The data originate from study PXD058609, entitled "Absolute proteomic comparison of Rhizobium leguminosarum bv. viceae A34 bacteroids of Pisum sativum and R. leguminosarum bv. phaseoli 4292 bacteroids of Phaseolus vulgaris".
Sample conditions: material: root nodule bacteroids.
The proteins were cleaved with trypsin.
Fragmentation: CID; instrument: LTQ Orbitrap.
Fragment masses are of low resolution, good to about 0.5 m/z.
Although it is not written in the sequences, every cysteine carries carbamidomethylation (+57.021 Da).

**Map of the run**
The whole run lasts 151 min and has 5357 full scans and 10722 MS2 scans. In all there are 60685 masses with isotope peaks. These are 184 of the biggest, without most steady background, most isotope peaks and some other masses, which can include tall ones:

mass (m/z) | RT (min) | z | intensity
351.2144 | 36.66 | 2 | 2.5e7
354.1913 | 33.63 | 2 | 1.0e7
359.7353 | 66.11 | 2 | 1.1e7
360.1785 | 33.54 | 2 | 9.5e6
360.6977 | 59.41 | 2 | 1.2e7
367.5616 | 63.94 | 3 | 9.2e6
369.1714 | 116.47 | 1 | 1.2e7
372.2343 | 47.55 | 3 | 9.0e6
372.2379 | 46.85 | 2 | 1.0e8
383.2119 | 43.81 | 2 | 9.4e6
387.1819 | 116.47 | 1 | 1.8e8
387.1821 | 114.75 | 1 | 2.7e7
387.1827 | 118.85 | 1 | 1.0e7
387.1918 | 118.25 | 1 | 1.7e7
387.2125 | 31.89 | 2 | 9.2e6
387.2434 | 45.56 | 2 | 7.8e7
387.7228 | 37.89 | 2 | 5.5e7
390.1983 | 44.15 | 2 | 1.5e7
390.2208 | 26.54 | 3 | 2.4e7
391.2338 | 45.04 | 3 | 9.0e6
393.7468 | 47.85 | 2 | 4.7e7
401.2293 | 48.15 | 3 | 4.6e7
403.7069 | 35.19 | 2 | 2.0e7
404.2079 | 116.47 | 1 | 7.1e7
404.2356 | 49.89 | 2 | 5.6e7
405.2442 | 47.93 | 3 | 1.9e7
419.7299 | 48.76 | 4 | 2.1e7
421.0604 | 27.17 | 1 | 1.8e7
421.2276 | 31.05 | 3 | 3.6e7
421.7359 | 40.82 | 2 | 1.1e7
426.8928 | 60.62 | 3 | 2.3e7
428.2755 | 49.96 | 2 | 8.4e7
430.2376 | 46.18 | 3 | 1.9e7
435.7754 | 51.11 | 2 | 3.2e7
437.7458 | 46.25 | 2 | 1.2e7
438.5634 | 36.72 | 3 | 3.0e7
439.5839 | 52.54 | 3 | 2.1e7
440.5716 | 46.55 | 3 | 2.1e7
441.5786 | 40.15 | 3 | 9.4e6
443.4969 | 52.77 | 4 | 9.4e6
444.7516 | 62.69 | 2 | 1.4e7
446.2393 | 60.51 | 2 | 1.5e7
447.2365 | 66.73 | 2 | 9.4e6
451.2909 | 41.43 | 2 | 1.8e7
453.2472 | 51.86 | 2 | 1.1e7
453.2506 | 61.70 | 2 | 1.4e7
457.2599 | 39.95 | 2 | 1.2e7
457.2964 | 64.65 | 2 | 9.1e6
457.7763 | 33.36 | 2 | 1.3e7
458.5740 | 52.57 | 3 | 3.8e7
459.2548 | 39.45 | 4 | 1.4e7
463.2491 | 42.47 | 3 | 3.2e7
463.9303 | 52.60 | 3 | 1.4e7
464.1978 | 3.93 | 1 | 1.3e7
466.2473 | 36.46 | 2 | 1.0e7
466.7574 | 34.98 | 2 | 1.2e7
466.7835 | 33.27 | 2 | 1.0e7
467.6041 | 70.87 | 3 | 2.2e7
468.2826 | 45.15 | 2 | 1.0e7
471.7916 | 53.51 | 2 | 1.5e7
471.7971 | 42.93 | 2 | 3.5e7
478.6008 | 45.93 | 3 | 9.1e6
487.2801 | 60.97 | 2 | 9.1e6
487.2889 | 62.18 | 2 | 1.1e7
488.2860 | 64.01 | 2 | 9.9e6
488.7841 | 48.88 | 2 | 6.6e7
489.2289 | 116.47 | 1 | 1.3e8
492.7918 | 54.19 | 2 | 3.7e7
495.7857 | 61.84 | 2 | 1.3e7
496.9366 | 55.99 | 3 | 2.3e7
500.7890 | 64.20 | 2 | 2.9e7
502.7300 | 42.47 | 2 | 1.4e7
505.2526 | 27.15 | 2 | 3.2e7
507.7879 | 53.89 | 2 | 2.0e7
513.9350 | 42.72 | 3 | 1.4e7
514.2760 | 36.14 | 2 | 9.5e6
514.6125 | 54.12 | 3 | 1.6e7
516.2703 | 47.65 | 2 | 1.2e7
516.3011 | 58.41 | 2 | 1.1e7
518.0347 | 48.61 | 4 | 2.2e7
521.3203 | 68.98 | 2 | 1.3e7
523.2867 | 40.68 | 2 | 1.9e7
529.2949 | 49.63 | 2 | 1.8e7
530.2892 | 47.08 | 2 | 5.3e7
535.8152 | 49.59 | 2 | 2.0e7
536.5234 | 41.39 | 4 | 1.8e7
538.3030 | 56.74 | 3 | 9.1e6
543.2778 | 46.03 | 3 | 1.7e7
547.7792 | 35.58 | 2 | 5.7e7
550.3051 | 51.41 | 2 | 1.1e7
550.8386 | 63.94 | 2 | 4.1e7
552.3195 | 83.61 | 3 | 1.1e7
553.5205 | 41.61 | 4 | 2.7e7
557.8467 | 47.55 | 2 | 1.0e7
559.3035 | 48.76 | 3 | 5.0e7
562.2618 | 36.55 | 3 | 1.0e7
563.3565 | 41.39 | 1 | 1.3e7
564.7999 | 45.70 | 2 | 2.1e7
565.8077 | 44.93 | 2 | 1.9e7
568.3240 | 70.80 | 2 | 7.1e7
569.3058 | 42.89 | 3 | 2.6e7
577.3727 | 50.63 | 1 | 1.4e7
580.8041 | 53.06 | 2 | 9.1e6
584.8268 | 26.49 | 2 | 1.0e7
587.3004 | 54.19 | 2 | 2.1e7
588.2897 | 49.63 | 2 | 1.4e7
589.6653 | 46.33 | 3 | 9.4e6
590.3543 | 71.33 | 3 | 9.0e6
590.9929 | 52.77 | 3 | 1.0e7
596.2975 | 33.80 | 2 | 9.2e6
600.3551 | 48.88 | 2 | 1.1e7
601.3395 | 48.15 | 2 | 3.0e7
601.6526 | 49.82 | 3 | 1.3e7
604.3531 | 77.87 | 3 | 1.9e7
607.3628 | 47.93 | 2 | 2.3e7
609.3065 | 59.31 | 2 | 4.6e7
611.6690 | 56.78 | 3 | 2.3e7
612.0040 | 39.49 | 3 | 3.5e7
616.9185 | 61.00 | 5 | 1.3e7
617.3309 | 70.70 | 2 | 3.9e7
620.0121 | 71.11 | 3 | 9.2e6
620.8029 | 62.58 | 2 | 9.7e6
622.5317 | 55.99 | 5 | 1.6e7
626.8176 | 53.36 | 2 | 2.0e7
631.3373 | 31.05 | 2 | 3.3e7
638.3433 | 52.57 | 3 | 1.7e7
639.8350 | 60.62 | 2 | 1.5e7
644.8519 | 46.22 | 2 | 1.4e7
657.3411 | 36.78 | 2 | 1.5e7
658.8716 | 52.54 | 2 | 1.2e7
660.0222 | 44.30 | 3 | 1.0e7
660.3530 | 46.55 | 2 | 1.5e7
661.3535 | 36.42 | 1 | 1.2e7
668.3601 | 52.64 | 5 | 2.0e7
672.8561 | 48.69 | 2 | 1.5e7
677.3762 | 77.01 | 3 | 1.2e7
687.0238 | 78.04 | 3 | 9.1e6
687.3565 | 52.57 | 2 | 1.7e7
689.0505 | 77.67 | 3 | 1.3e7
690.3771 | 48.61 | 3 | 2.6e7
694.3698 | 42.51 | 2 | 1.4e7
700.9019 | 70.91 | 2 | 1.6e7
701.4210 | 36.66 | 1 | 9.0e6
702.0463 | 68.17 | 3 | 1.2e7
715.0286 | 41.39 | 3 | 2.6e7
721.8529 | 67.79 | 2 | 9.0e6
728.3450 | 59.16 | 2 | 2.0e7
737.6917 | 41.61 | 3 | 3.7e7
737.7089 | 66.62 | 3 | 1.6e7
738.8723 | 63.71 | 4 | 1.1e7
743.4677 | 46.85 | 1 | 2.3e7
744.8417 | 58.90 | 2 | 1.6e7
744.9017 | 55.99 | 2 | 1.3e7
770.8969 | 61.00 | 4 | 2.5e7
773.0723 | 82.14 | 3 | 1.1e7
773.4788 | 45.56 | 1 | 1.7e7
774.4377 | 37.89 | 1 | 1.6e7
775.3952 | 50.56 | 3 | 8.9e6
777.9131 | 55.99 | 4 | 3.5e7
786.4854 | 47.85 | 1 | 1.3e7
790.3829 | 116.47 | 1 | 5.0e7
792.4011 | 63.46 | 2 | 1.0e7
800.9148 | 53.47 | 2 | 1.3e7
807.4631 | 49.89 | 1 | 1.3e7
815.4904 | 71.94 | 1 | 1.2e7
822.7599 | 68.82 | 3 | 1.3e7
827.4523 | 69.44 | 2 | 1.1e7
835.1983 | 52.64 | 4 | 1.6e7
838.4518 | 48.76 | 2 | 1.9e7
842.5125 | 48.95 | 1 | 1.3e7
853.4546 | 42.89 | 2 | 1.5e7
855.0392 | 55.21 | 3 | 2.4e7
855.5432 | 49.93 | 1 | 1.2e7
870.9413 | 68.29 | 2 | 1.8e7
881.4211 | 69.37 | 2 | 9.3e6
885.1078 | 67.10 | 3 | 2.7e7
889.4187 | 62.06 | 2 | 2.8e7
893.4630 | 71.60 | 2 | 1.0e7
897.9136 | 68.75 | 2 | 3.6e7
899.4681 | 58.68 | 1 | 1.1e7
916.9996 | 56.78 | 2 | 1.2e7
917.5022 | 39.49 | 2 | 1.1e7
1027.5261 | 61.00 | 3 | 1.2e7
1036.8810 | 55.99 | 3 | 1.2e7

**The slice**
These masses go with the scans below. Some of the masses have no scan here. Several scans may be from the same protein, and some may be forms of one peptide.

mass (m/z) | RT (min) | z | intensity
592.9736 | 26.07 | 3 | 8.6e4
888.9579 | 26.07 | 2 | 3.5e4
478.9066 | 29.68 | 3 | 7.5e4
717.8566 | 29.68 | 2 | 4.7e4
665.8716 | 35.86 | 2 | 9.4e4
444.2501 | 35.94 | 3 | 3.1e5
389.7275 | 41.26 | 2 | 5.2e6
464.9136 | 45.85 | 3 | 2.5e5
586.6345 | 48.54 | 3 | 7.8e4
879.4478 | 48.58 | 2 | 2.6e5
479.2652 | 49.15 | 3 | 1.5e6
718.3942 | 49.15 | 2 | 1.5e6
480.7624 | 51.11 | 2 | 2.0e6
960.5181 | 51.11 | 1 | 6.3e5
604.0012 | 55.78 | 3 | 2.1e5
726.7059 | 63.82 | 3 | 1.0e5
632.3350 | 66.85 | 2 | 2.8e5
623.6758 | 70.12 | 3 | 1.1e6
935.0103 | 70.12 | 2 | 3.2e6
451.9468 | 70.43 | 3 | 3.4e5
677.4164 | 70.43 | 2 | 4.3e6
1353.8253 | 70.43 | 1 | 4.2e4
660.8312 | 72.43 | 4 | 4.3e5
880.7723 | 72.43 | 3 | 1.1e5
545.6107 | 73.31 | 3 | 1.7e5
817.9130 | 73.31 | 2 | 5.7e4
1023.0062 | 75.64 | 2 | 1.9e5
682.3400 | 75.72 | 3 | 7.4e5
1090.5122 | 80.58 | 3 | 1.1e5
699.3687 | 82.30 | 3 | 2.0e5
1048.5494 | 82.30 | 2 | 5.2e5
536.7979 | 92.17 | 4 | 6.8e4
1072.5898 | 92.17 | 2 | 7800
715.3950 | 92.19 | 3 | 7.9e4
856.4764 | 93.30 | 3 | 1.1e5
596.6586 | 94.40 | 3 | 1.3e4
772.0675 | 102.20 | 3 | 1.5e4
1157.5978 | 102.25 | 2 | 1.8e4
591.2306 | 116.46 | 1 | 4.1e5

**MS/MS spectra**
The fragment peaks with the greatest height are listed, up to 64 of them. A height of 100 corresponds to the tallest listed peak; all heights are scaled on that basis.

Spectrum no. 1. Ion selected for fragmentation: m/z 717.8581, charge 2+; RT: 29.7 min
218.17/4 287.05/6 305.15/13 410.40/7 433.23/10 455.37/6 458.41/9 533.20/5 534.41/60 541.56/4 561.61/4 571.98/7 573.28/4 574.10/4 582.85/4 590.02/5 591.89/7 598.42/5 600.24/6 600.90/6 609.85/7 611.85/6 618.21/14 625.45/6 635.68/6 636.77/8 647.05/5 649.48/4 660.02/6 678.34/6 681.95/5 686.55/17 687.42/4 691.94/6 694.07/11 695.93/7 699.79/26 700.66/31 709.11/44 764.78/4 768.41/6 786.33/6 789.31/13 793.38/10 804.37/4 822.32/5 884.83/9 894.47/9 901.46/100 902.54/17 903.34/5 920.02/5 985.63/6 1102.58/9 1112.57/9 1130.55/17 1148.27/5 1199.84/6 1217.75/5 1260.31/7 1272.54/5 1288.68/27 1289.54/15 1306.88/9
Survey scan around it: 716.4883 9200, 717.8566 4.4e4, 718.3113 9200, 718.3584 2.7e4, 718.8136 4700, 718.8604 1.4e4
Annotated peaks: [(218.17, "y2"), (305.15, "y3"), (410.40, "b4"), (433.23, "y4"), (534.41, "y5"), (625.45, "b6-NH3"), (649.48, "y6"), (709.11, "precursor-H2O 2+"), (768.41, "b8-H2O"), (786.33, "b8"), (793.38, "y8"), (894.47, "y9"), (901.46, "b9"), (902.54, "b9 isotope"), (985.63, "b10-NH3"), (1102.58, "a11"), (1112.57, "b11-H2O"), (1130.55, "b11"), (1288.68, "b13"), (1289.54, "b13 isotope")]
First choice: GPVRMTGSDTQSAK
Confidence: near certain, 99%

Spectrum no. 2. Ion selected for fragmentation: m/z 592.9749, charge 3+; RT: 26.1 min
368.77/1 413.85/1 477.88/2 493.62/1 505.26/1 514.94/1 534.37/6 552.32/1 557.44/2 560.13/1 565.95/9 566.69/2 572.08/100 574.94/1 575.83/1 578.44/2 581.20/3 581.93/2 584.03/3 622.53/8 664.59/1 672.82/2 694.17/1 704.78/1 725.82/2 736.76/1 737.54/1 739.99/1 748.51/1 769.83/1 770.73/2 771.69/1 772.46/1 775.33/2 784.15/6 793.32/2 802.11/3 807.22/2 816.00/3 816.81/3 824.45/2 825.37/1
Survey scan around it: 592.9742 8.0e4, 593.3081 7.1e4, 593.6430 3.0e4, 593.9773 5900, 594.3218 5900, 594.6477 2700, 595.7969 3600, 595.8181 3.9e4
Annotated peaks: [(534.37, "y5"), (622.53, "b12 2+"), (816.00, "b16 2+")]
First choice: IGRGPVRM(ox)TGSDTQSAK
Confidence: very likely, 90%

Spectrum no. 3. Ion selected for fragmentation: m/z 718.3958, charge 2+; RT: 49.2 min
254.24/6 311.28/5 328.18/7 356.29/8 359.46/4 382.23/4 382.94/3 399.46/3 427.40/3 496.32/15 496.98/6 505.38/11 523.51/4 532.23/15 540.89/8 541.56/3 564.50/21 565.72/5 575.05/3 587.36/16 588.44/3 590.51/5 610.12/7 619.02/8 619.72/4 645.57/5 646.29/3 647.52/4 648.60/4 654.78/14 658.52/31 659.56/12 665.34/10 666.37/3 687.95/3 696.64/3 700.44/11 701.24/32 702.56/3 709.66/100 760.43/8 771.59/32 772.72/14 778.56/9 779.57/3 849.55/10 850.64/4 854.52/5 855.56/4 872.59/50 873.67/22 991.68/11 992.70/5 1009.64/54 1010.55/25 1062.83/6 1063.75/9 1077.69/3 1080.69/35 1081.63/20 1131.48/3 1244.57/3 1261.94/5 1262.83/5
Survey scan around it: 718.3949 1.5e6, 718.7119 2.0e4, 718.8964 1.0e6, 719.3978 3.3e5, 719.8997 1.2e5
Annotated peaks: [(328.18, "a5"), (356.29, "b5"), (359.46, "y3"), (399.46, "a6"), (427.40, "b6"), (496.32, "y9-H2O 2+"), (505.38, "y9 2+"), (540.89, "y10 2+"), (564.50, "b7"), (587.36, "y5"), (588.44, "y5 isotope"), (590.51, "y11 2+"), (619.02, "y12 2+"), (647.52, "b8-H2O"), (654.78, "y13 2+"), (658.52, "y6"), (659.56, "y6 isotope"), (665.34, "b8"), (666.37, "b8 isotope"), (709.66, "precursor-H2O 2+"), (760.43, "b9-H2O"), (771.59, "y7"), (772.72, "y7 isotope"), (778.56, "b9"), (779.57, "b9 isotope"), (849.55, "b10"), (850.64, "b10 isotope"), (854.52, "y8-H2O"), (872.59, "y8"), (873.67, "y8 isotope"), (991.68, "y9-H2O"), (1009.64, "y9"), (1010.55, "y9 isotope"), (1063.75, "y10-NH3"), (1077.69, "b12"), (1080.69, "y10"), (1081.63, "y10 isotope"), (1261.94, "b14"), (1262.83, "b14 isotope")]
First choice: GAAGVAHTLANNAIR
Confidence: near certain, 99%

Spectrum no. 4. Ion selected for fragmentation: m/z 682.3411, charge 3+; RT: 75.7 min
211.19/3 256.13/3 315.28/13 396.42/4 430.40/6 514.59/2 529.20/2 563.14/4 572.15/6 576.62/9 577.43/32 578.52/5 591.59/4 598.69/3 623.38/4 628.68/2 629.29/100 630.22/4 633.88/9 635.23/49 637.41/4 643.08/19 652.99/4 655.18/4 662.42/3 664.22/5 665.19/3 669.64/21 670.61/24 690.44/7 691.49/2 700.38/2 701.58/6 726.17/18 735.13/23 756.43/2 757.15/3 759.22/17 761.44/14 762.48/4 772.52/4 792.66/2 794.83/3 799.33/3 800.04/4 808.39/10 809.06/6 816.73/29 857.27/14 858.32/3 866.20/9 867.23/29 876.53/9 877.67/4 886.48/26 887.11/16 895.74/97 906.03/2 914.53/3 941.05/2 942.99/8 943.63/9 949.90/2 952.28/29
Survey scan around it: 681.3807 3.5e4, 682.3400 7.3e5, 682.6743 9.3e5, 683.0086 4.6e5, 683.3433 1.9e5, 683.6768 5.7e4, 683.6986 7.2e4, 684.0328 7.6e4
Annotated peaks: [(256.13, "b3"), (315.28, "y3"), (430.40, "y4"), (529.20, "b6"), (576.62, "b11-H2O 2+"), (577.43, "y5"), (578.52, "y5 isotope"), (633.88, "b12-H2O 2+"), (635.23, "y17 3+"), (637.41, "y11 2+"), (643.08, "b12 2+"), (669.64, "b13-H2O 2+"), (690.44, "y6"), (691.49, "y6 isotope"), (701.58, "y12 2+"), (726.17, "b14-H2O 2+"), (735.13, "b14 2+"), (759.22, "y13 2+"), (761.44, "y7"), (762.48, "y7 isotope"), (772.52, "b8"), (808.39, "b15 2+"), (816.73, "y14 2+"), (866.20, "b16 2+"), (867.23, "y15 2+"), (876.53, "y8"), (877.67, "y8 isotope"), (886.48, "y16-H2O 2+"), (895.74, "y16 2+"), (914.53, "b17 2+"), (942.99, "y17-H2O 2+"), (952.28, "y17 2+")]
First choice: AALGTDDKPNWDALFDPAK
Confidence: near certain, 99%

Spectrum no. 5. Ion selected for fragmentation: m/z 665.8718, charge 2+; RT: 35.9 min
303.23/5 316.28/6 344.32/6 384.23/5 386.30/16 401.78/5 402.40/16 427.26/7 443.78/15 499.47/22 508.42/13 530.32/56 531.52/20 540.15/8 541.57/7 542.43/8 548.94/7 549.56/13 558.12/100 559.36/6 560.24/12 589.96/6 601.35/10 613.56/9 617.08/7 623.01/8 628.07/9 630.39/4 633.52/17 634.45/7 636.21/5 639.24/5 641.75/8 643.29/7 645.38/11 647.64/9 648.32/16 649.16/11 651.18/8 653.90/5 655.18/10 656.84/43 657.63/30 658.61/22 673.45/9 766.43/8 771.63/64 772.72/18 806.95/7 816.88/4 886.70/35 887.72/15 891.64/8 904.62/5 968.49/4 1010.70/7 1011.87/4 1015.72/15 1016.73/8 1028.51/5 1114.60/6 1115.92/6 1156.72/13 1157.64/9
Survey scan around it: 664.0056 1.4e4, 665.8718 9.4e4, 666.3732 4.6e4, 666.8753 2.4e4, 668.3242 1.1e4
Annotated peaks: [(303.23, "y2"), (316.28, "b3"), (386.30, "y6 2+"), (402.40, "y3"), (427.26, "b4-H2O"), (443.78, "y7 2+"), (508.42, "y8 2+"), (530.32, "y4"), (531.52, "y4 isotope"), (558.12, "y9 2+"), (560.24, "b5"), (613.56, "y10-H2O 2+"), (645.38, "a6"), (656.84, "precursor-H2O 2+"), (673.45, "b6"), (771.63, "y6"), (772.72, "y6 isotope"), (886.70, "y7"), (887.72, "y7 isotope"), (1010.70, "b9-H2O"), (1011.87, "b9-H2O isotope"), (1015.72, "y8"), (1016.73, "y8 isotope"), (1156.72, "b10"), (1157.64, "b10 isotope")]
First choice: SEVEDLKKVQR
Confidence: near certain, 99%

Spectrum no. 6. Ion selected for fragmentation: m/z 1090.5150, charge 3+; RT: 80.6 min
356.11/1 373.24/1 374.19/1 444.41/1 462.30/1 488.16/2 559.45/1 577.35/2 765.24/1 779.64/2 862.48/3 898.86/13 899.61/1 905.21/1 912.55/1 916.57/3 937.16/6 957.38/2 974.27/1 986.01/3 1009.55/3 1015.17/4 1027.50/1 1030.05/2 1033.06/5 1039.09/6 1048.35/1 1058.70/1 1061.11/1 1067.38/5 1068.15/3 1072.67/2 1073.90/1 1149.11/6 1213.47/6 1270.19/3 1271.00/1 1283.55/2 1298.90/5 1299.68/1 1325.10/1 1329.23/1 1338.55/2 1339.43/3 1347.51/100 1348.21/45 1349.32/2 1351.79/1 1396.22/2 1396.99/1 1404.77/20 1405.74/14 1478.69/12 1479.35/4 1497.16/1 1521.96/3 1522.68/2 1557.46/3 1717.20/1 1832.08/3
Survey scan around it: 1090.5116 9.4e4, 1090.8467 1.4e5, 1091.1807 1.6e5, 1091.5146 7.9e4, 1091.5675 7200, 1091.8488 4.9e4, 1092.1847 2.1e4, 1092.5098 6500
Annotated peaks: [(898.86, "y24 3+"), (916.57, "y16 2+"), (937.16, "y25 3+"), (957.38, "b10-NH3"), (986.01, "y26 3+"), (1039.09, "b19 2+"), (1067.38, "y19 2+"), (1213.47, "y21 2+"), (1270.19, "y22 2+"), (1298.90, "y23 2+"), (1347.51, "y24 2+"), (1404.77, "y25 2+"), (1521.96, "y27 2+"), (1557.46, "y28 2+"), (1832.08, "y16")]
First choice: GVASFDPGNEYSVDYMWGTTGIGYNVDKVK
Confidence: very likely, 90%

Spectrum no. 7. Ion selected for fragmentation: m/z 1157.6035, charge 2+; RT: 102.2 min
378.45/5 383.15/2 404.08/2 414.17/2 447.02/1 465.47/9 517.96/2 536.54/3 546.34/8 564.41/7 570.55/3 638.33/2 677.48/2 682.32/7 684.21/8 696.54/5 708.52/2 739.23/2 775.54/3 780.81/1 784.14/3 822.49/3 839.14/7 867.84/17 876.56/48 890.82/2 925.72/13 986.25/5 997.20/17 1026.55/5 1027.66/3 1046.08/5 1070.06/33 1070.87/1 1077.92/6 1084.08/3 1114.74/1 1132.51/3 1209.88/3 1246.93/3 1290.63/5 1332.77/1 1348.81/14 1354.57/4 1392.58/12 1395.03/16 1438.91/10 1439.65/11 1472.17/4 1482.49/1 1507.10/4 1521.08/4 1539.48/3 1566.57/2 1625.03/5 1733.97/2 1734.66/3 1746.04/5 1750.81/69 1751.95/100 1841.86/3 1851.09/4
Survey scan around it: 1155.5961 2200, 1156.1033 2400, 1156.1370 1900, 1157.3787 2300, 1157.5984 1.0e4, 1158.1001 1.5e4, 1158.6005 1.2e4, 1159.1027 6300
Annotated peaks: [(378.45, "b3"), (465.47, "b4"), (536.54, "a5"), (546.34, "b5-H2O"), (564.41, "b5"), (775.54, "y7"), (784.14, "y14 2+"), (876.56, "b8"), (925.72, "y17 2+"), (1070.06, "y9"), (1070.87, "y9 isotope"), (1114.74, "b11-H2O"), (1132.51, "b11"), (1392.58, "b13"), (1438.91, "y13"), (1733.97, "y16-NH3"), (1750.81, "y16")]
First choice: VDYSVPSQGAQIFFDVFGIPK
Confidence: very likely, 90%

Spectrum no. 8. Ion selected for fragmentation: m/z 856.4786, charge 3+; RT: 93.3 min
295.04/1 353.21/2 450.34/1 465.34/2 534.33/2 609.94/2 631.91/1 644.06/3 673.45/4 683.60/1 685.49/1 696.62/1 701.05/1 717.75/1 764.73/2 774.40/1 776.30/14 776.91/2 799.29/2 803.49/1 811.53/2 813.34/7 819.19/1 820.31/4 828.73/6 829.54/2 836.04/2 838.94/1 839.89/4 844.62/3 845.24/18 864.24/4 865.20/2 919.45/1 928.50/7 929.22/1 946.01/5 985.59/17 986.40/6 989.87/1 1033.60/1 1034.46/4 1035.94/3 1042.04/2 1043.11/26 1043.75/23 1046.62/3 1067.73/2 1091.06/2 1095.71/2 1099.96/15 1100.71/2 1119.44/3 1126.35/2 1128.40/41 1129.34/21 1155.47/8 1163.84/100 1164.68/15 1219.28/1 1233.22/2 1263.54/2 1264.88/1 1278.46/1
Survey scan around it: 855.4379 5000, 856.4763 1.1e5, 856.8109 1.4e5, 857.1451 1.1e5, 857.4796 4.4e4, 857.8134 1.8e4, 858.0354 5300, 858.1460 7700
Annotated peaks: [(644.06, "y12 2+"), (776.30, "y22 3+"), (828.73, "y15 2+"), (845.24, "y7"), (864.24, "y16 2+"), (985.59, "y18 2+"), (1043.11, "y19 2+"), (1099.96, "y20 2+"), (1128.40, "y21 2+"), (1163.84, "y22 2+")]
First choice: LQAGLDDQAQQLTAGLVKLEQSLK
Confidence: near certain, 99%

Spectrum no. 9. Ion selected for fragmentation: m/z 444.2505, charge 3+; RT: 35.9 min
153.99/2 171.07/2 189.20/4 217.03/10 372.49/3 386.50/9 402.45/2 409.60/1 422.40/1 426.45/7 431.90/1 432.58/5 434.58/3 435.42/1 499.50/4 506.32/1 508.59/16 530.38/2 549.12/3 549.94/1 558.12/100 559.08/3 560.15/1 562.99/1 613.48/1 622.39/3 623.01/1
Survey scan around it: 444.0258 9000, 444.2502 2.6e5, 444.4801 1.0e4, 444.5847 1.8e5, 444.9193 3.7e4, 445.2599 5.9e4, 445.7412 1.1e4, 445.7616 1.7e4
Same neutral mass as scan 5, at another charge and at about the same time. Recurring here: that scan's y3, y4, y8 2+ and y9 2+.
Annotated peaks: [(189.20, "a2"), (217.03, "b2"), (372.49, "y9 3+"), (386.50, "y6 2+ or b10 3+"), (402.45, "y3"), (499.50, "y8-H2O 2+"), (508.59, "y8 2+"), (530.38, "y4"), (558.12, "y9 2+"), (622.39, "y10 2+")]
First choice: SEVEDLKKVQR
Confidence: near certain, 99%

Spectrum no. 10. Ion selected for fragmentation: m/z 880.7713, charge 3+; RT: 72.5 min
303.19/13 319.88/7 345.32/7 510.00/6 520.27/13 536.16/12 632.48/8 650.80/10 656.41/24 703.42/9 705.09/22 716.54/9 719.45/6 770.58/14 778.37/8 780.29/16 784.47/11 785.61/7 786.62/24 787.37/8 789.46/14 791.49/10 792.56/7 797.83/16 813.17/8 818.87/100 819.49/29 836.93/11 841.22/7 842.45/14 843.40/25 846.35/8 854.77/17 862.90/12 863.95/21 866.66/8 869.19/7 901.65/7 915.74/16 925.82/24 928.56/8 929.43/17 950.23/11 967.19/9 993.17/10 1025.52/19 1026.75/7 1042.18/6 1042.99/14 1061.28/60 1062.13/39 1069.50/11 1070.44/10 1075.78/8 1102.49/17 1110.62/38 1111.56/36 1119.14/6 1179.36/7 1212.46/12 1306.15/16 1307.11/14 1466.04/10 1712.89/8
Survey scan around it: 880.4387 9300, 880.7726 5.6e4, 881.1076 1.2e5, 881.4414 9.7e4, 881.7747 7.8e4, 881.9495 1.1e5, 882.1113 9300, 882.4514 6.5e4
Annotated peaks: [(520.27, "b5"), (656.41, "y6"), (716.54, "b13 2+"), (784.47, "y7"), (785.61, "y7 isotope"), (786.62, "y20 3+"), (791.49, "b8"), (797.83, "b14 2+"), (818.87, "y21 3+"), (842.45, "y22 3+"), (915.74, "y8"), (925.82, "y15 2+"), (928.56, "b9"), (993.17, "b17 2+"), (1025.52, "y17 2+"), (1061.28, "y18 2+"), (1110.62, "y19 2+"), (1179.36, "y20 2+"), (1212.46, "b21 2+"), (1712.89, "y14")]
First choice: DAPHVAEAHEFINYMMKPEVIAK
Confidence: near certain, 98%

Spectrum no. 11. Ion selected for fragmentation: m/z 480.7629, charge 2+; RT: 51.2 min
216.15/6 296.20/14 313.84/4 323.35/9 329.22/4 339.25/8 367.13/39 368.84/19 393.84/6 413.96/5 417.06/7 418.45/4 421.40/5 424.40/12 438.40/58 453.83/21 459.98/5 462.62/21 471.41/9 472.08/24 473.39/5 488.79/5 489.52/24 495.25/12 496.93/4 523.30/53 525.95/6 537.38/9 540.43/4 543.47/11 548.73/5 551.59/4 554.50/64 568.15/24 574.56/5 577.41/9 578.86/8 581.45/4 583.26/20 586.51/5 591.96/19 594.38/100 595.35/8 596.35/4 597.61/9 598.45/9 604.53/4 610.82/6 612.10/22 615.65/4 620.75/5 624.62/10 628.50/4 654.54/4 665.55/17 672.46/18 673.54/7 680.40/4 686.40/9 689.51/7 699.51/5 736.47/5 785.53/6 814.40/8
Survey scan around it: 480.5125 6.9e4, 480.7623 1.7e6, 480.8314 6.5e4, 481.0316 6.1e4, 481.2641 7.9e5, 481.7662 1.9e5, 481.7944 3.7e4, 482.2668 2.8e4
Annotated peaks: [(296.20, "b3"), (339.25, "a4"), (367.13, "b4"), (368.84, "y7 2+"), (424.40, "b5"), (438.40, "y3"), (472.08, "precursor-H2O 2+"), (523.30, "b6"), (537.38, "y4"), (594.38, "y5"), (595.35, "y5 isotope"), (665.55, "y6"), (686.40, "b7"), (736.47, "y7"), (814.40, "b8")]
First choice: (pyro)-QIAAGVYQK
Confidence: near certain, 99%

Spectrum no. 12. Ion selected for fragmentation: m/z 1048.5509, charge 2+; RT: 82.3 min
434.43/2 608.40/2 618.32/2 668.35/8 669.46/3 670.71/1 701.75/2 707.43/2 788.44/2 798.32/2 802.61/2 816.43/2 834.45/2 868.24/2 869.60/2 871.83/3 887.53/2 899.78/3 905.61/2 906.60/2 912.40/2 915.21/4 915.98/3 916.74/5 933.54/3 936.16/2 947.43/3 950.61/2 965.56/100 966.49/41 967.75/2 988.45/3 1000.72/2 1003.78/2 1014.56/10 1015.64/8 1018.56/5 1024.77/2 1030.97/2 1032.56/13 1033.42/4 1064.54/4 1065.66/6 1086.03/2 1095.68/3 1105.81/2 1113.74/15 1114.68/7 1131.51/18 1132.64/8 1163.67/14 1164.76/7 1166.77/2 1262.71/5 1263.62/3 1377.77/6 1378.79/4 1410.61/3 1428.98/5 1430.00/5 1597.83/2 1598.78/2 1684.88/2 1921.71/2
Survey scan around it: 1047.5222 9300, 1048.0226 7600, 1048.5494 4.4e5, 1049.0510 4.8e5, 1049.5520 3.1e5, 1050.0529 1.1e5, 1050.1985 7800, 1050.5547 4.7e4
Annotated peaks: [(668.35, "y5"), (669.46, "y5 isotope"), (816.43, "b9-H2O"), (834.45, "b9"), (933.54, "b10"), (947.43, "y8-H2O"), (965.56, "y8"), (966.49, "y8 isotope"), (1014.56, "b11-H2O"), (1032.56, "b11"), (1033.42, "b11 isotope"), (1064.54, "y9"), (1113.74, "b12-H2O"), (1114.68, "b12-H2O isotope"), (1131.51, "b12"), (1132.64, "b12 isotope"), (1163.67, "y10"), (1164.76, "y10 isotope"), (1262.71, "y11"), (1263.62, "y11 isotope"), (1377.77, "y12"), (1378.79, "y12 isotope"), (1428.98, "b15"), (1597.83, "y14"), (1598.78, "y14 isotope"), (1684.88, "y15")]
First choice: LLAGGSGYDVVVPTVSFMQR
Confidence: near certain, 99%

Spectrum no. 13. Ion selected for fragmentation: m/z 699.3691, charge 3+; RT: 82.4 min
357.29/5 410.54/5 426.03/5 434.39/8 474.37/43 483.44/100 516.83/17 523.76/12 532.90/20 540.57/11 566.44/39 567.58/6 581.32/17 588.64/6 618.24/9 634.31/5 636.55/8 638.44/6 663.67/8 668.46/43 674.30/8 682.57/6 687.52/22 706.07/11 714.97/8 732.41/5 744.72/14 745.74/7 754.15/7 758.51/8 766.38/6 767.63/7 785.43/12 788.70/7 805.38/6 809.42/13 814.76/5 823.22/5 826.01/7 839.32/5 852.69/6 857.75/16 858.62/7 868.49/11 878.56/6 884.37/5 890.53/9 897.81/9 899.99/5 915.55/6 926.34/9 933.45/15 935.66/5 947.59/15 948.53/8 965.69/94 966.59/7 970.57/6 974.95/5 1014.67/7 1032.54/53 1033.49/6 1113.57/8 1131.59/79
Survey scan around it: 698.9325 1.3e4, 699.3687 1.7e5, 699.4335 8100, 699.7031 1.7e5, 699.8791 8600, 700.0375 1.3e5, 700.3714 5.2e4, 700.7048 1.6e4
Same neutral mass as scan 12, in a different charge state and at about the same time. The peaks in common include scan 12's b10, b11, b12, y5 and y8.
Annotated peaks: [(434.39, "y3"), (483.44, "y8 2+"), (516.83, "b11 2+"), (532.90, "y9 2+"), (566.44, "b12 2+"), (581.32, "y4"), (668.46, "y5"), (706.07, "b15-H2O 2+"), (714.97, "b15 2+"), (758.51, "b16 2+"), (868.49, "y7"), (897.81, "b18 2+"), (899.99, "y17 2+"), (915.55, "b10-H2O"), (933.45, "b10"), (935.66, "y18 2+"), (947.59, "y8-H2O"), (965.69, "y8"), (966.59, "y8 isotope"), (1032.54, "b11"), (1033.49, "b11 isotope"), (1113.57, "b12-H2O"), (1131.59, "b12")]
First choice: LLAGGSGYDVVVPTVSFMQR
Confidence: near certain, 99%

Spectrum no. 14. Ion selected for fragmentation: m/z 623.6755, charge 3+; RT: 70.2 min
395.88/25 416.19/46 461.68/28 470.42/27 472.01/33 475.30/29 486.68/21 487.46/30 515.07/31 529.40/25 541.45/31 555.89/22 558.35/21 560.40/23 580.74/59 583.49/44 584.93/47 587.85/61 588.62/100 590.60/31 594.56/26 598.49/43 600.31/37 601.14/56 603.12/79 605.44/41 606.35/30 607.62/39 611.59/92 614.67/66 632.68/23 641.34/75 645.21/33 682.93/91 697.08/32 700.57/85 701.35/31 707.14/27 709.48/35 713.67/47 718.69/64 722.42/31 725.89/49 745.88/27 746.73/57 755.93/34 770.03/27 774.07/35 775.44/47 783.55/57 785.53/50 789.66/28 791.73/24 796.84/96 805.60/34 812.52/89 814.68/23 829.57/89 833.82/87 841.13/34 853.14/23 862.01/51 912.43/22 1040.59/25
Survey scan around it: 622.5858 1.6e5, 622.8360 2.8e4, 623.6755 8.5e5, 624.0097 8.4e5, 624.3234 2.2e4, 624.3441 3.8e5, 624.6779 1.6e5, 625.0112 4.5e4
Annotated peaks: [(470.42, "y5-NH3 or y9-H2O 2+"), (487.46, "y5"), (515.07, "y10 2+"), (584.93, "b11 2+"), (588.62, "y6"), (598.49, "b6"), (632.68, "b12-H2O 2+"), (641.34, "b12 2+"), (755.93, "b15 2+"), (770.03, "y15-H2O 2+"), (812.52, "b16 2+"), (814.68, "y16 2+"), (829.57, "y8"), (853.14, "b17-H2O 2+"), (862.01, "b17 2+"), (912.43, "b9"), (1040.59, "b10")]
First choice: LQAGLDDQAQQLTAGLVK
Confidence: near certain, 99%

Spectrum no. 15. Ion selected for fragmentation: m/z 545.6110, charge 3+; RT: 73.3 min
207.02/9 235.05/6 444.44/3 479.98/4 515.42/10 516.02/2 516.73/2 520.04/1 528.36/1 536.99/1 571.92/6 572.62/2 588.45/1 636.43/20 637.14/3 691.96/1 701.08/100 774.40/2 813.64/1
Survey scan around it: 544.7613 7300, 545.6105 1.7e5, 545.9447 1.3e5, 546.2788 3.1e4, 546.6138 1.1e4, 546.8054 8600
Annotated peaks: [(207.02, "a2"), (235.05, "b2"), (444.44, "y8 2+"), (479.98, "y9 2+"), (515.42, "y10 2+ or b10-H2O 2+"), (571.92, "y11 2+"), (636.43, "y12 2+"), (701.08, "y13 2+")]
First choice: SFEELAAAIDGAERR
Confidence: near certain, 99%

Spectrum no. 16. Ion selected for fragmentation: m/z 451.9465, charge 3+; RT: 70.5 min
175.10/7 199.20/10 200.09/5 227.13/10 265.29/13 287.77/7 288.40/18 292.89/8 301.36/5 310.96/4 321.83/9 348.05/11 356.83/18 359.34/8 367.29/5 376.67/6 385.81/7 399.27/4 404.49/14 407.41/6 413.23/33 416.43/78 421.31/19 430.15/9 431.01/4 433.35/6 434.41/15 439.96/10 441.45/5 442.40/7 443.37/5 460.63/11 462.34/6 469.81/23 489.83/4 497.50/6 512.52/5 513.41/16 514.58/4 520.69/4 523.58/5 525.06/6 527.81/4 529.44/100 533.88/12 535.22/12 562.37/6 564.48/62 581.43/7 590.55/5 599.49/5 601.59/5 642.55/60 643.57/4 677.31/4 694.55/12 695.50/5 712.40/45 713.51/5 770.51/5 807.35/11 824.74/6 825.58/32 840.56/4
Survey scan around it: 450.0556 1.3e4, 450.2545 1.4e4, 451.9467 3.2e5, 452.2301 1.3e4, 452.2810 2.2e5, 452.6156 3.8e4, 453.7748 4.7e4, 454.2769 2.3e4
Annotated peaks: [(175.10, "y1"), (199.20, "a2"), (227.13, "b2"), (265.29, "y4 2+"), (288.40, "y2"), (321.83, "y5 2+"), (348.05, "b7-H2O 2+"), (356.83, "b7 2+"), (367.29, "b4-H2O"), (385.81, "y6 2+"), (404.49, "b8-H2O 2+"), (413.23, "b8 2+"), (416.43, "y3"), (421.31, "y7 2+"), (469.81, "b9 2+"), (513.41, "b5"), (514.58, "b5 isotope"), (529.44, "y4"), (533.88, "b10 2+"), (564.48, "y10 2+"), (642.55, "y5"), (643.57, "y5 isotope"), (694.55, "b7-H2O"), (712.40, "b7"), (713.51, "b7 isotope"), (770.51, "y6"), (825.58, "b8")]
First choice: LLSAQAQLLQIR
Confidence: near certain, 99%

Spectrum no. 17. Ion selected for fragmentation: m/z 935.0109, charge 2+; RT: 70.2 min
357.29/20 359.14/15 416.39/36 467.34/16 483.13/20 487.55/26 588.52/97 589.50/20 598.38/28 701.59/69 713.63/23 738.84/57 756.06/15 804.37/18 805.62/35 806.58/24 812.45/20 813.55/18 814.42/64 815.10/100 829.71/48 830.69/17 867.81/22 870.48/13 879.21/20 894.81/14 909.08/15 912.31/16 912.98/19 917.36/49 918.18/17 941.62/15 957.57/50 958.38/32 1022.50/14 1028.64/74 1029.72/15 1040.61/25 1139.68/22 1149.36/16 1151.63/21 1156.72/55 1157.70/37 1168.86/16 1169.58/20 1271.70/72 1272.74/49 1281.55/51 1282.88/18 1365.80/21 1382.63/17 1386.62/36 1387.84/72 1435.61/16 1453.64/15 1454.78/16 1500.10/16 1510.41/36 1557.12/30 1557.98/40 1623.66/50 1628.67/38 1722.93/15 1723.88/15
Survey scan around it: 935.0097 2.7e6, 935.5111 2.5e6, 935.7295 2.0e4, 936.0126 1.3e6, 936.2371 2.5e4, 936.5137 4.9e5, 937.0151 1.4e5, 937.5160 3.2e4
Same neutral mass as scan 14, in a different charge state and at about the same time. Recurring here: scan 14's b6, b9, b10, y5, y6, y8 and y16 2+.
Annotated peaks: [(359.14, "y3"), (416.39, "y4"), (483.13, "b5"), (487.55, "y5"), (588.52, "y6"), (589.50, "y6 isotope"), (598.38, "b6"), (701.59, "y7"), (713.63, "b7"), (812.45, "y8-NH3"), (814.42, "y16 2+"), (829.71, "y8"), (830.69, "y8 isotope"), (912.31, "b9"), (957.57, "y9"), (958.38, "y9 isotope"), (1022.50, "b10-H2O"), (1028.64, "y10"), (1029.72, "y10 isotope"), (1040.61, "b10"), (1139.68, "y11-NH3"), (1151.63, "b11-NH3"), (1156.72, "y11"), (1157.70, "y11 isotope"), (1271.70, "y12"), (1272.74, "y12 isotope"), (1281.55, "b12"), (1365.80, "b13-NH3"), (1382.63, "b13"), (1386.62, "y13"), (1435.61, "b14-H2O"), (1453.64, "b14"), (1454.78, "b14 isotope"), (1557.12, "y15"), (1623.66, "b16"), (1722.93, "b17"), (1723.88, "b17 isotope")]
First choice: LQAGLDDQAQQLTAGLVK
Confidence: near certain, 99%

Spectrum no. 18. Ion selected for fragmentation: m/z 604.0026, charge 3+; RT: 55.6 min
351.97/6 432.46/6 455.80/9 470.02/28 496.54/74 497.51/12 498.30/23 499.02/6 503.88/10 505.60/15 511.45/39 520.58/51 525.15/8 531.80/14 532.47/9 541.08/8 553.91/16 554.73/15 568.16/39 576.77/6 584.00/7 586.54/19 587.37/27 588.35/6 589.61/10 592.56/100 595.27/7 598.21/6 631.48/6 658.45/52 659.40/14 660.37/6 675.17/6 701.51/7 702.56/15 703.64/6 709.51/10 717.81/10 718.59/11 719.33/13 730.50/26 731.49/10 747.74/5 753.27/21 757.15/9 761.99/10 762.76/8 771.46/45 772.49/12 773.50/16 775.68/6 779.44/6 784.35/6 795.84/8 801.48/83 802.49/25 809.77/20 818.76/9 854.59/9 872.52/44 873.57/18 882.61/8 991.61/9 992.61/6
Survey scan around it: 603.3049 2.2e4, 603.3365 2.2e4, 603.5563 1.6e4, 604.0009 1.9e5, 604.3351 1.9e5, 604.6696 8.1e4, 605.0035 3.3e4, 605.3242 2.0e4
Relative to scan 3, the neutral mass is about 374.21 Da heavier. Shared peaks include that scan's y5, y6, y7, y8, y9 2+ and y10 2+. Shifted by that mass: that scan's b5 to 730.50 (b8 here), b6 to 801.48 (b9 here).
Annotated peaks: [(470.02, "b10 2+"), (505.60, "y9 2+"), (511.45, "b11-H2O 2+"), (520.58, "b11 2+"), (541.08, "y10 2+"), (576.77, "b12 2+"), (587.37, "y5"), (588.35, "y5 isotope"), (631.48, "b7"), (658.45, "y6"), (659.40, "y6 isotope"), (718.59, "y15 2+"), (730.50, "b8"), (731.49, "b8 isotope"), (761.99, "b16 2+"), (771.46, "y7"), (772.49, "y7 isotope"), (801.48, "b9"), (802.49, "b9 isotope"), (818.76, "b17 2+"), (872.52, "y8"), (873.57, "y8 isotope"), (991.61, "y9-H2O"), (992.61, "y9-H2O isotope")]
First choice: AFRGAAGVAHTLANNAIR
Confidence: near certain, 99%

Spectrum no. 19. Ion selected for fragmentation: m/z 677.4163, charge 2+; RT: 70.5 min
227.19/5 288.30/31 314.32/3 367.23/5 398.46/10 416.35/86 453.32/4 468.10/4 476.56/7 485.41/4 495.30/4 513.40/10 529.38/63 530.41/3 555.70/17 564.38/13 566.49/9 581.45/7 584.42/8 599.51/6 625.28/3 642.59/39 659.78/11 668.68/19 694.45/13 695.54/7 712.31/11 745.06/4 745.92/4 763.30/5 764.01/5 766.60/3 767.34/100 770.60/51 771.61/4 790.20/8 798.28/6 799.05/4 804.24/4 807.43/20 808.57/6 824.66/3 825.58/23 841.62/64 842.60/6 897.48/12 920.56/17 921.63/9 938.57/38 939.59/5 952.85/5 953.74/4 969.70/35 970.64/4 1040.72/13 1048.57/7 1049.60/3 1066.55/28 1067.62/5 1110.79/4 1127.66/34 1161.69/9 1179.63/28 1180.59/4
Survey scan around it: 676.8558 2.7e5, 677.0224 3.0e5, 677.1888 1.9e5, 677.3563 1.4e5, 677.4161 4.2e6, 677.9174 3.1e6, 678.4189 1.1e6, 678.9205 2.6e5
The same neutral mass as scan 16, in a different charge state and at about the same time. Recurring here: scan 16's b5, b8, y2, y3, y4, y5, y6 and y10 2+.
Annotated peaks: [(227.19, "b2"), (288.30, "y2"), (314.32, "b3"), (367.23, "b4-H2O"), (416.35, "y3"), (495.30, "b5-H2O"), (513.40, "b5"), (529.38, "y4"), (530.41, "y4 isotope"), (564.38, "y10 2+"), (566.49, "b6-H2O"), (584.42, "b6"), (642.59, "y5"), (668.68, "precursor-H2O 2+"), (694.45, "b7-H2O"), (770.60, "y6"), (771.61, "y6 isotope"), (824.66, "y7-NH3"), (825.58, "b8"), (841.62, "y7"), (842.60, "y7 isotope"), (920.56, "b9-H2O"), (938.57, "b9"), (939.59, "b9 isotope"), (969.70, "y8"), (970.64, "y8 isotope"), (1040.72, "y9"), (1110.79, "y10-NH3"), (1127.66, "y10"), (1161.69, "b11-H2O")]
First choice: LLSAQAQLLQIR
Confidence: near certain, 99%

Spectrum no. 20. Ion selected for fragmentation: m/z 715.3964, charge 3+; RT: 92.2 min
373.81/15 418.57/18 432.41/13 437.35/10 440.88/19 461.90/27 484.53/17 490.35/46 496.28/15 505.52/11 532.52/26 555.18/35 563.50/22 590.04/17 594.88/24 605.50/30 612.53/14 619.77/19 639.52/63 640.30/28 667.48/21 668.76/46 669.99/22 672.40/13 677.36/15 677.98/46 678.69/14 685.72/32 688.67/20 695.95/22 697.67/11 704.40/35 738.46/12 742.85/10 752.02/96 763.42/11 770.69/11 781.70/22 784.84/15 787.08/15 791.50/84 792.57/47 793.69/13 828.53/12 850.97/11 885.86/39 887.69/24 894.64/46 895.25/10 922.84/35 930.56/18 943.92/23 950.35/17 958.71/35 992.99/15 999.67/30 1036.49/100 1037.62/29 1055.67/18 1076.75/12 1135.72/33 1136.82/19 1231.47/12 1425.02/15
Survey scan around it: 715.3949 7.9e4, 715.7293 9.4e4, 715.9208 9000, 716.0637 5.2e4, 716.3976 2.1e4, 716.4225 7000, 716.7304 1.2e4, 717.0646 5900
Annotated peaks: [(461.90, "y7 2+"), (490.35, "y4"), (505.52, "b9 2+"), (555.18, "b10 2+"), (605.50, "y5"), (639.52, "y16 3+"), (667.48, "b6-H2O"), (668.76, "b12-H2O 2+"), (685.72, "b6"), (770.69, "b13 2+"), (787.08, "y13 2+"), (791.50, "y6"), (792.57, "y6 isotope"), (850.97, "y14 2+"), (894.64, "y15 2+"), (922.84, "y7"), (958.71, "y16 2+"), (999.67, "b17 2+"), (1036.49, "y8"), (1037.62, "y8 isotope"), (1135.72, "y9"), (1136.82, "y9 isotope")]
First choice: LDKSKLPNLVNMWDVIMK
Confidence: near certain, 99%

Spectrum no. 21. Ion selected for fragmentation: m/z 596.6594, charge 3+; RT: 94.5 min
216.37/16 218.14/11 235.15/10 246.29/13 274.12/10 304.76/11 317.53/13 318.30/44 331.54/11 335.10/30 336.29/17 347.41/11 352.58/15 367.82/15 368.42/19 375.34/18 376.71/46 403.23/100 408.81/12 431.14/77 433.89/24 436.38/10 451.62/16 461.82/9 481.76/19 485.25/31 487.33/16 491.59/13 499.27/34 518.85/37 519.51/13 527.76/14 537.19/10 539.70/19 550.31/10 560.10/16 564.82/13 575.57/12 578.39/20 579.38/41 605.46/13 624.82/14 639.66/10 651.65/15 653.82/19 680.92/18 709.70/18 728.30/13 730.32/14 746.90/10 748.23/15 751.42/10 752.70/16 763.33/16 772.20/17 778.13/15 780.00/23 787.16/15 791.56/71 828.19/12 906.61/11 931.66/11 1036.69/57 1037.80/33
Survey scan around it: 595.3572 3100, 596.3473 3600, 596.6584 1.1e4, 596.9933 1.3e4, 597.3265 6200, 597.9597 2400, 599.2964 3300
Against scan 20, the neutral mass is about 356.21 Da lighter. Shared peaks include that scan's y5, y6, y7 2+, y8 and y13 2+. Shifted by that mass, divided by the ion's charge: scan 20's b10 2+ to 376.71 (b7 2+ here).
Annotated peaks: [(216.37, "b2"), (376.71, "b7 2+"), (433.89, "b8 2+"), (461.82, "y7 2+"), (499.27, "b9 2+"), (518.85, "y8 2+"), (605.46, "y5"), (752.70, "b7"), (787.16, "y13 2+"), (791.56, "y6"), (1036.69, "y8"), (1037.80, "y8 isotope")]
First choice: SKLPNLVNMWDVIMK
Confidence: near certain, 98%

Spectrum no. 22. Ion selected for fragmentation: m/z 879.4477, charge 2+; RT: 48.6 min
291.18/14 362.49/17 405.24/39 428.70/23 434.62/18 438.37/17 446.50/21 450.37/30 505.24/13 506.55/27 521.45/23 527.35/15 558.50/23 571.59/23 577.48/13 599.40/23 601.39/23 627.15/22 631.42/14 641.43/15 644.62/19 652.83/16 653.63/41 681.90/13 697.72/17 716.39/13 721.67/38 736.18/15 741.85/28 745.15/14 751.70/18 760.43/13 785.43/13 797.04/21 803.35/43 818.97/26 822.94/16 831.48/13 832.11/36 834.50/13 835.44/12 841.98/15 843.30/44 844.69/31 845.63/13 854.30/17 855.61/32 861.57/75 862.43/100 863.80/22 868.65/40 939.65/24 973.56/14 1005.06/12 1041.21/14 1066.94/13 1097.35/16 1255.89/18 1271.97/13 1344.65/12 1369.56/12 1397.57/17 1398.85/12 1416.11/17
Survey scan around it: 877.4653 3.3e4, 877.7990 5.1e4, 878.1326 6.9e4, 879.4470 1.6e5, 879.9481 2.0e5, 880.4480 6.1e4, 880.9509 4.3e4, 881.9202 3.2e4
Annotated peaks: [(571.59, "y5"), (644.62, "b7-NH3"), (868.65, "y8"), (939.65, "y9"), (1255.89, "y13"), (1398.85, "b15-NH3")]
First choice: FVAANSAGTAPEAEVPAR
Confidence: very likely, 90%

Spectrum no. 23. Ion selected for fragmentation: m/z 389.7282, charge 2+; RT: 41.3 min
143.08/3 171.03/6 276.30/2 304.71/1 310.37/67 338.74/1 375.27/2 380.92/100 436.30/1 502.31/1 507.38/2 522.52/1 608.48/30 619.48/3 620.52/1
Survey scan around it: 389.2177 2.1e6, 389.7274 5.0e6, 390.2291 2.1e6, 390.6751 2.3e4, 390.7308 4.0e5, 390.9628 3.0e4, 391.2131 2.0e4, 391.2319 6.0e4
Annotated peaks: [(143.08, "a2"), (171.03, "b2"), (380.92, "precursor-H2O 2+"), (608.48, "y6")]
First choice: AVTAAFAK
Confidence: likely, 80%

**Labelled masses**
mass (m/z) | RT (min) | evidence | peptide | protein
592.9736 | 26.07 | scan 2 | IGRGPVRM(ox)TGSDTQSAK | Uncharacterized protein (A0A7W9ZZL8)
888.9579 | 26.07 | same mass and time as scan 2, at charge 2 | IGRGPVRM(ox)TGSDTQSAK | Uncharacterized protein (A0A7W9ZZL8)
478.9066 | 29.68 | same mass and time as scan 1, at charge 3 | GPVRMTGSDTQSAK | Uncharacterized protein (A0A7W9ZZL8)
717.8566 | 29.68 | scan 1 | GPVRMTGSDTQSAK | Uncharacterized protein (A0A7W9ZZL8)
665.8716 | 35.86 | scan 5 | SEVEDLKKVQR | Uncharacterized protein (A0A7W9ZZL8)
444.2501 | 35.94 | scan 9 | SEVEDLKKVQR | Uncharacterized protein (A0A7W9ZZL8)
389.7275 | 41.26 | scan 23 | AVTAAFAK (uncertain) | Uncharacterized protein (A0A7W9ZZL8), if the peptide is right
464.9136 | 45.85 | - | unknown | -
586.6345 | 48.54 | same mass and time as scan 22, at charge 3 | FVAANSAGTAPEAEVPAR | DUF2497 domain-containing protein (A0A7K3V991)
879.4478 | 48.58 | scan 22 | FVAANSAGTAPEAEVPAR | DUF2497 domain-containing protein (A0A7K3V991)
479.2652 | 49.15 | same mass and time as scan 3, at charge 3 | GAAGVAHTLANNAIR | Uncharacterized protein (A0A7W9ZZL8)
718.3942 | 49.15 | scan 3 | GAAGVAHTLANNAIR | Uncharacterized protein (A0A7W9ZZL8)
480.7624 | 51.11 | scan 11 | (pyro)-QIAAGVYQK | Putrescine-binding periplasmic protein (A0A444HZ34)
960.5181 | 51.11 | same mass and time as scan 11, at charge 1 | (pyro)-QIAAGVYQK | Putrescine-binding periplasmic protein (A0A444HZ34)
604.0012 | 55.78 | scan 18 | AFRGAAGVAHTLANNAIR | Uncharacterized protein (A0A7W9ZZL8)
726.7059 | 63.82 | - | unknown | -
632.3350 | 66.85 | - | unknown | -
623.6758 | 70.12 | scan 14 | LQAGLDDQAQQLTAGLVK | Uncharacterized protein (A0A7W9ZZL8)
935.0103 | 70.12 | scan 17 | LQAGLDDQAQQLTAGLVK | Uncharacterized protein (A0A7W9ZZL8)
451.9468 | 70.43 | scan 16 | LLSAQAQLLQIR | Uncharacterized protein (A0A7W9ZZL8)
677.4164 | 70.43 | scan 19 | LLSAQAQLLQIR | Uncharacterized protein (A0A7W9ZZL8)
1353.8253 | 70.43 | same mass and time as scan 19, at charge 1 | LLSAQAQLLQIR | Uncharacterized protein (A0A7W9ZZL8)
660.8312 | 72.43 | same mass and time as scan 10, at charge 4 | DAPHVAEAHEFINYMMKPEVIAK | Putrescine-binding periplasmic protein (A0A444HZ34)
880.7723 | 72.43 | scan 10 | DAPHVAEAHEFINYMMKPEVIAK | Putrescine-binding periplasmic protein (A0A444HZ34)
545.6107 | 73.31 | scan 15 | SFEELAAAIDGAERR | DUF2497 domain-containing protein (A0A7K3V991)
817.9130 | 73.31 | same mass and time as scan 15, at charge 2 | SFEELAAAIDGAERR | DUF2497 domain-containing protein (A0A7K3V991)
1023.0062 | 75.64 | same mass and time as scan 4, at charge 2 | AALGTDDKPNWDALFDPAK | Putrescine-binding periplasmic protein (A0A444HZ34)
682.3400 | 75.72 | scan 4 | AALGTDDKPNWDALFDPAK | Putrescine-binding periplasmic protein (A0A444HZ34)
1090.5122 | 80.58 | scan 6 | GVASFDPGNEYSVDYMWGTTGIGYNVDKVK | Putrescine-binding periplasmic protein (A0A444HZ34)
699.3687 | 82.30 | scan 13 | LLAGGSGYDVVVPTVSFMQR | Putrescine-binding periplasmic protein (A0A444HZ34)
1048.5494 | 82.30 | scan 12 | LLAGGSGYDVVVPTVSFMQR | Putrescine-binding periplasmic protein (A0A444HZ34)
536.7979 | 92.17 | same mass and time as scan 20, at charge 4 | LDKSKLPNLVNMWDVIMK | Putrescine-binding periplasmic protein (A0A444HZ34)
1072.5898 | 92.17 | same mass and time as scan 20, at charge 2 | LDKSKLPNLVNMWDVIMK | Putrescine-binding periplasmic protein (A0A444HZ34)
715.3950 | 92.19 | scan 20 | LDKSKLPNLVNMWDVIMK | Putrescine-binding periplasmic protein (A0A444HZ34)
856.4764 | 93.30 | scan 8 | LQAGLDDQAQQLTAGLVKLEQSLK | Uncharacterized protein (A0A7W9ZZL8)
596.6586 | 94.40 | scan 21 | SKLPNLVNMWDVIMK | Putrescine-binding periplasmic protein (A0A444HZ34)
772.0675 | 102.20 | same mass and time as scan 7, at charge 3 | VDYSVPSQGAQIFFDVFGIPK | Putrescine-binding periplasmic protein (A0A444HZ34)
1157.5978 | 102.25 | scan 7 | VDYSVPSQGAQIFFDVFGIPK | Putrescine-binding periplasmic protein (A0A444HZ34)
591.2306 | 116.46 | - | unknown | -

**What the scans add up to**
- Scans 1, 2, 3, 5, 8, 9, 14, 16, 17, 18 and 19: 8 peptides of Uncharacterized protein (GGE66_006771, A0A7W9ZZL8). These scans cover residues 4-21, 44-67, 117-133 and 142-164 of its 164 residues. Scan 23 may belong here too.
- Scans 4, 6, 7, 10, 11, 12, 13, 20 and 21: 8 peptides of Putrescine-binding periplasmic protein (ELH90_02275, A0A444HZ34). These scans cover residues 69-164 and 259-302 of its 365 residues.
- Scans 15 and 22: 2 peptides of DUF2497 domain-containing protein (GR257_00605, A0A7K3V991). These scans cover residues 78-95 and 234-248 of its 291 residues.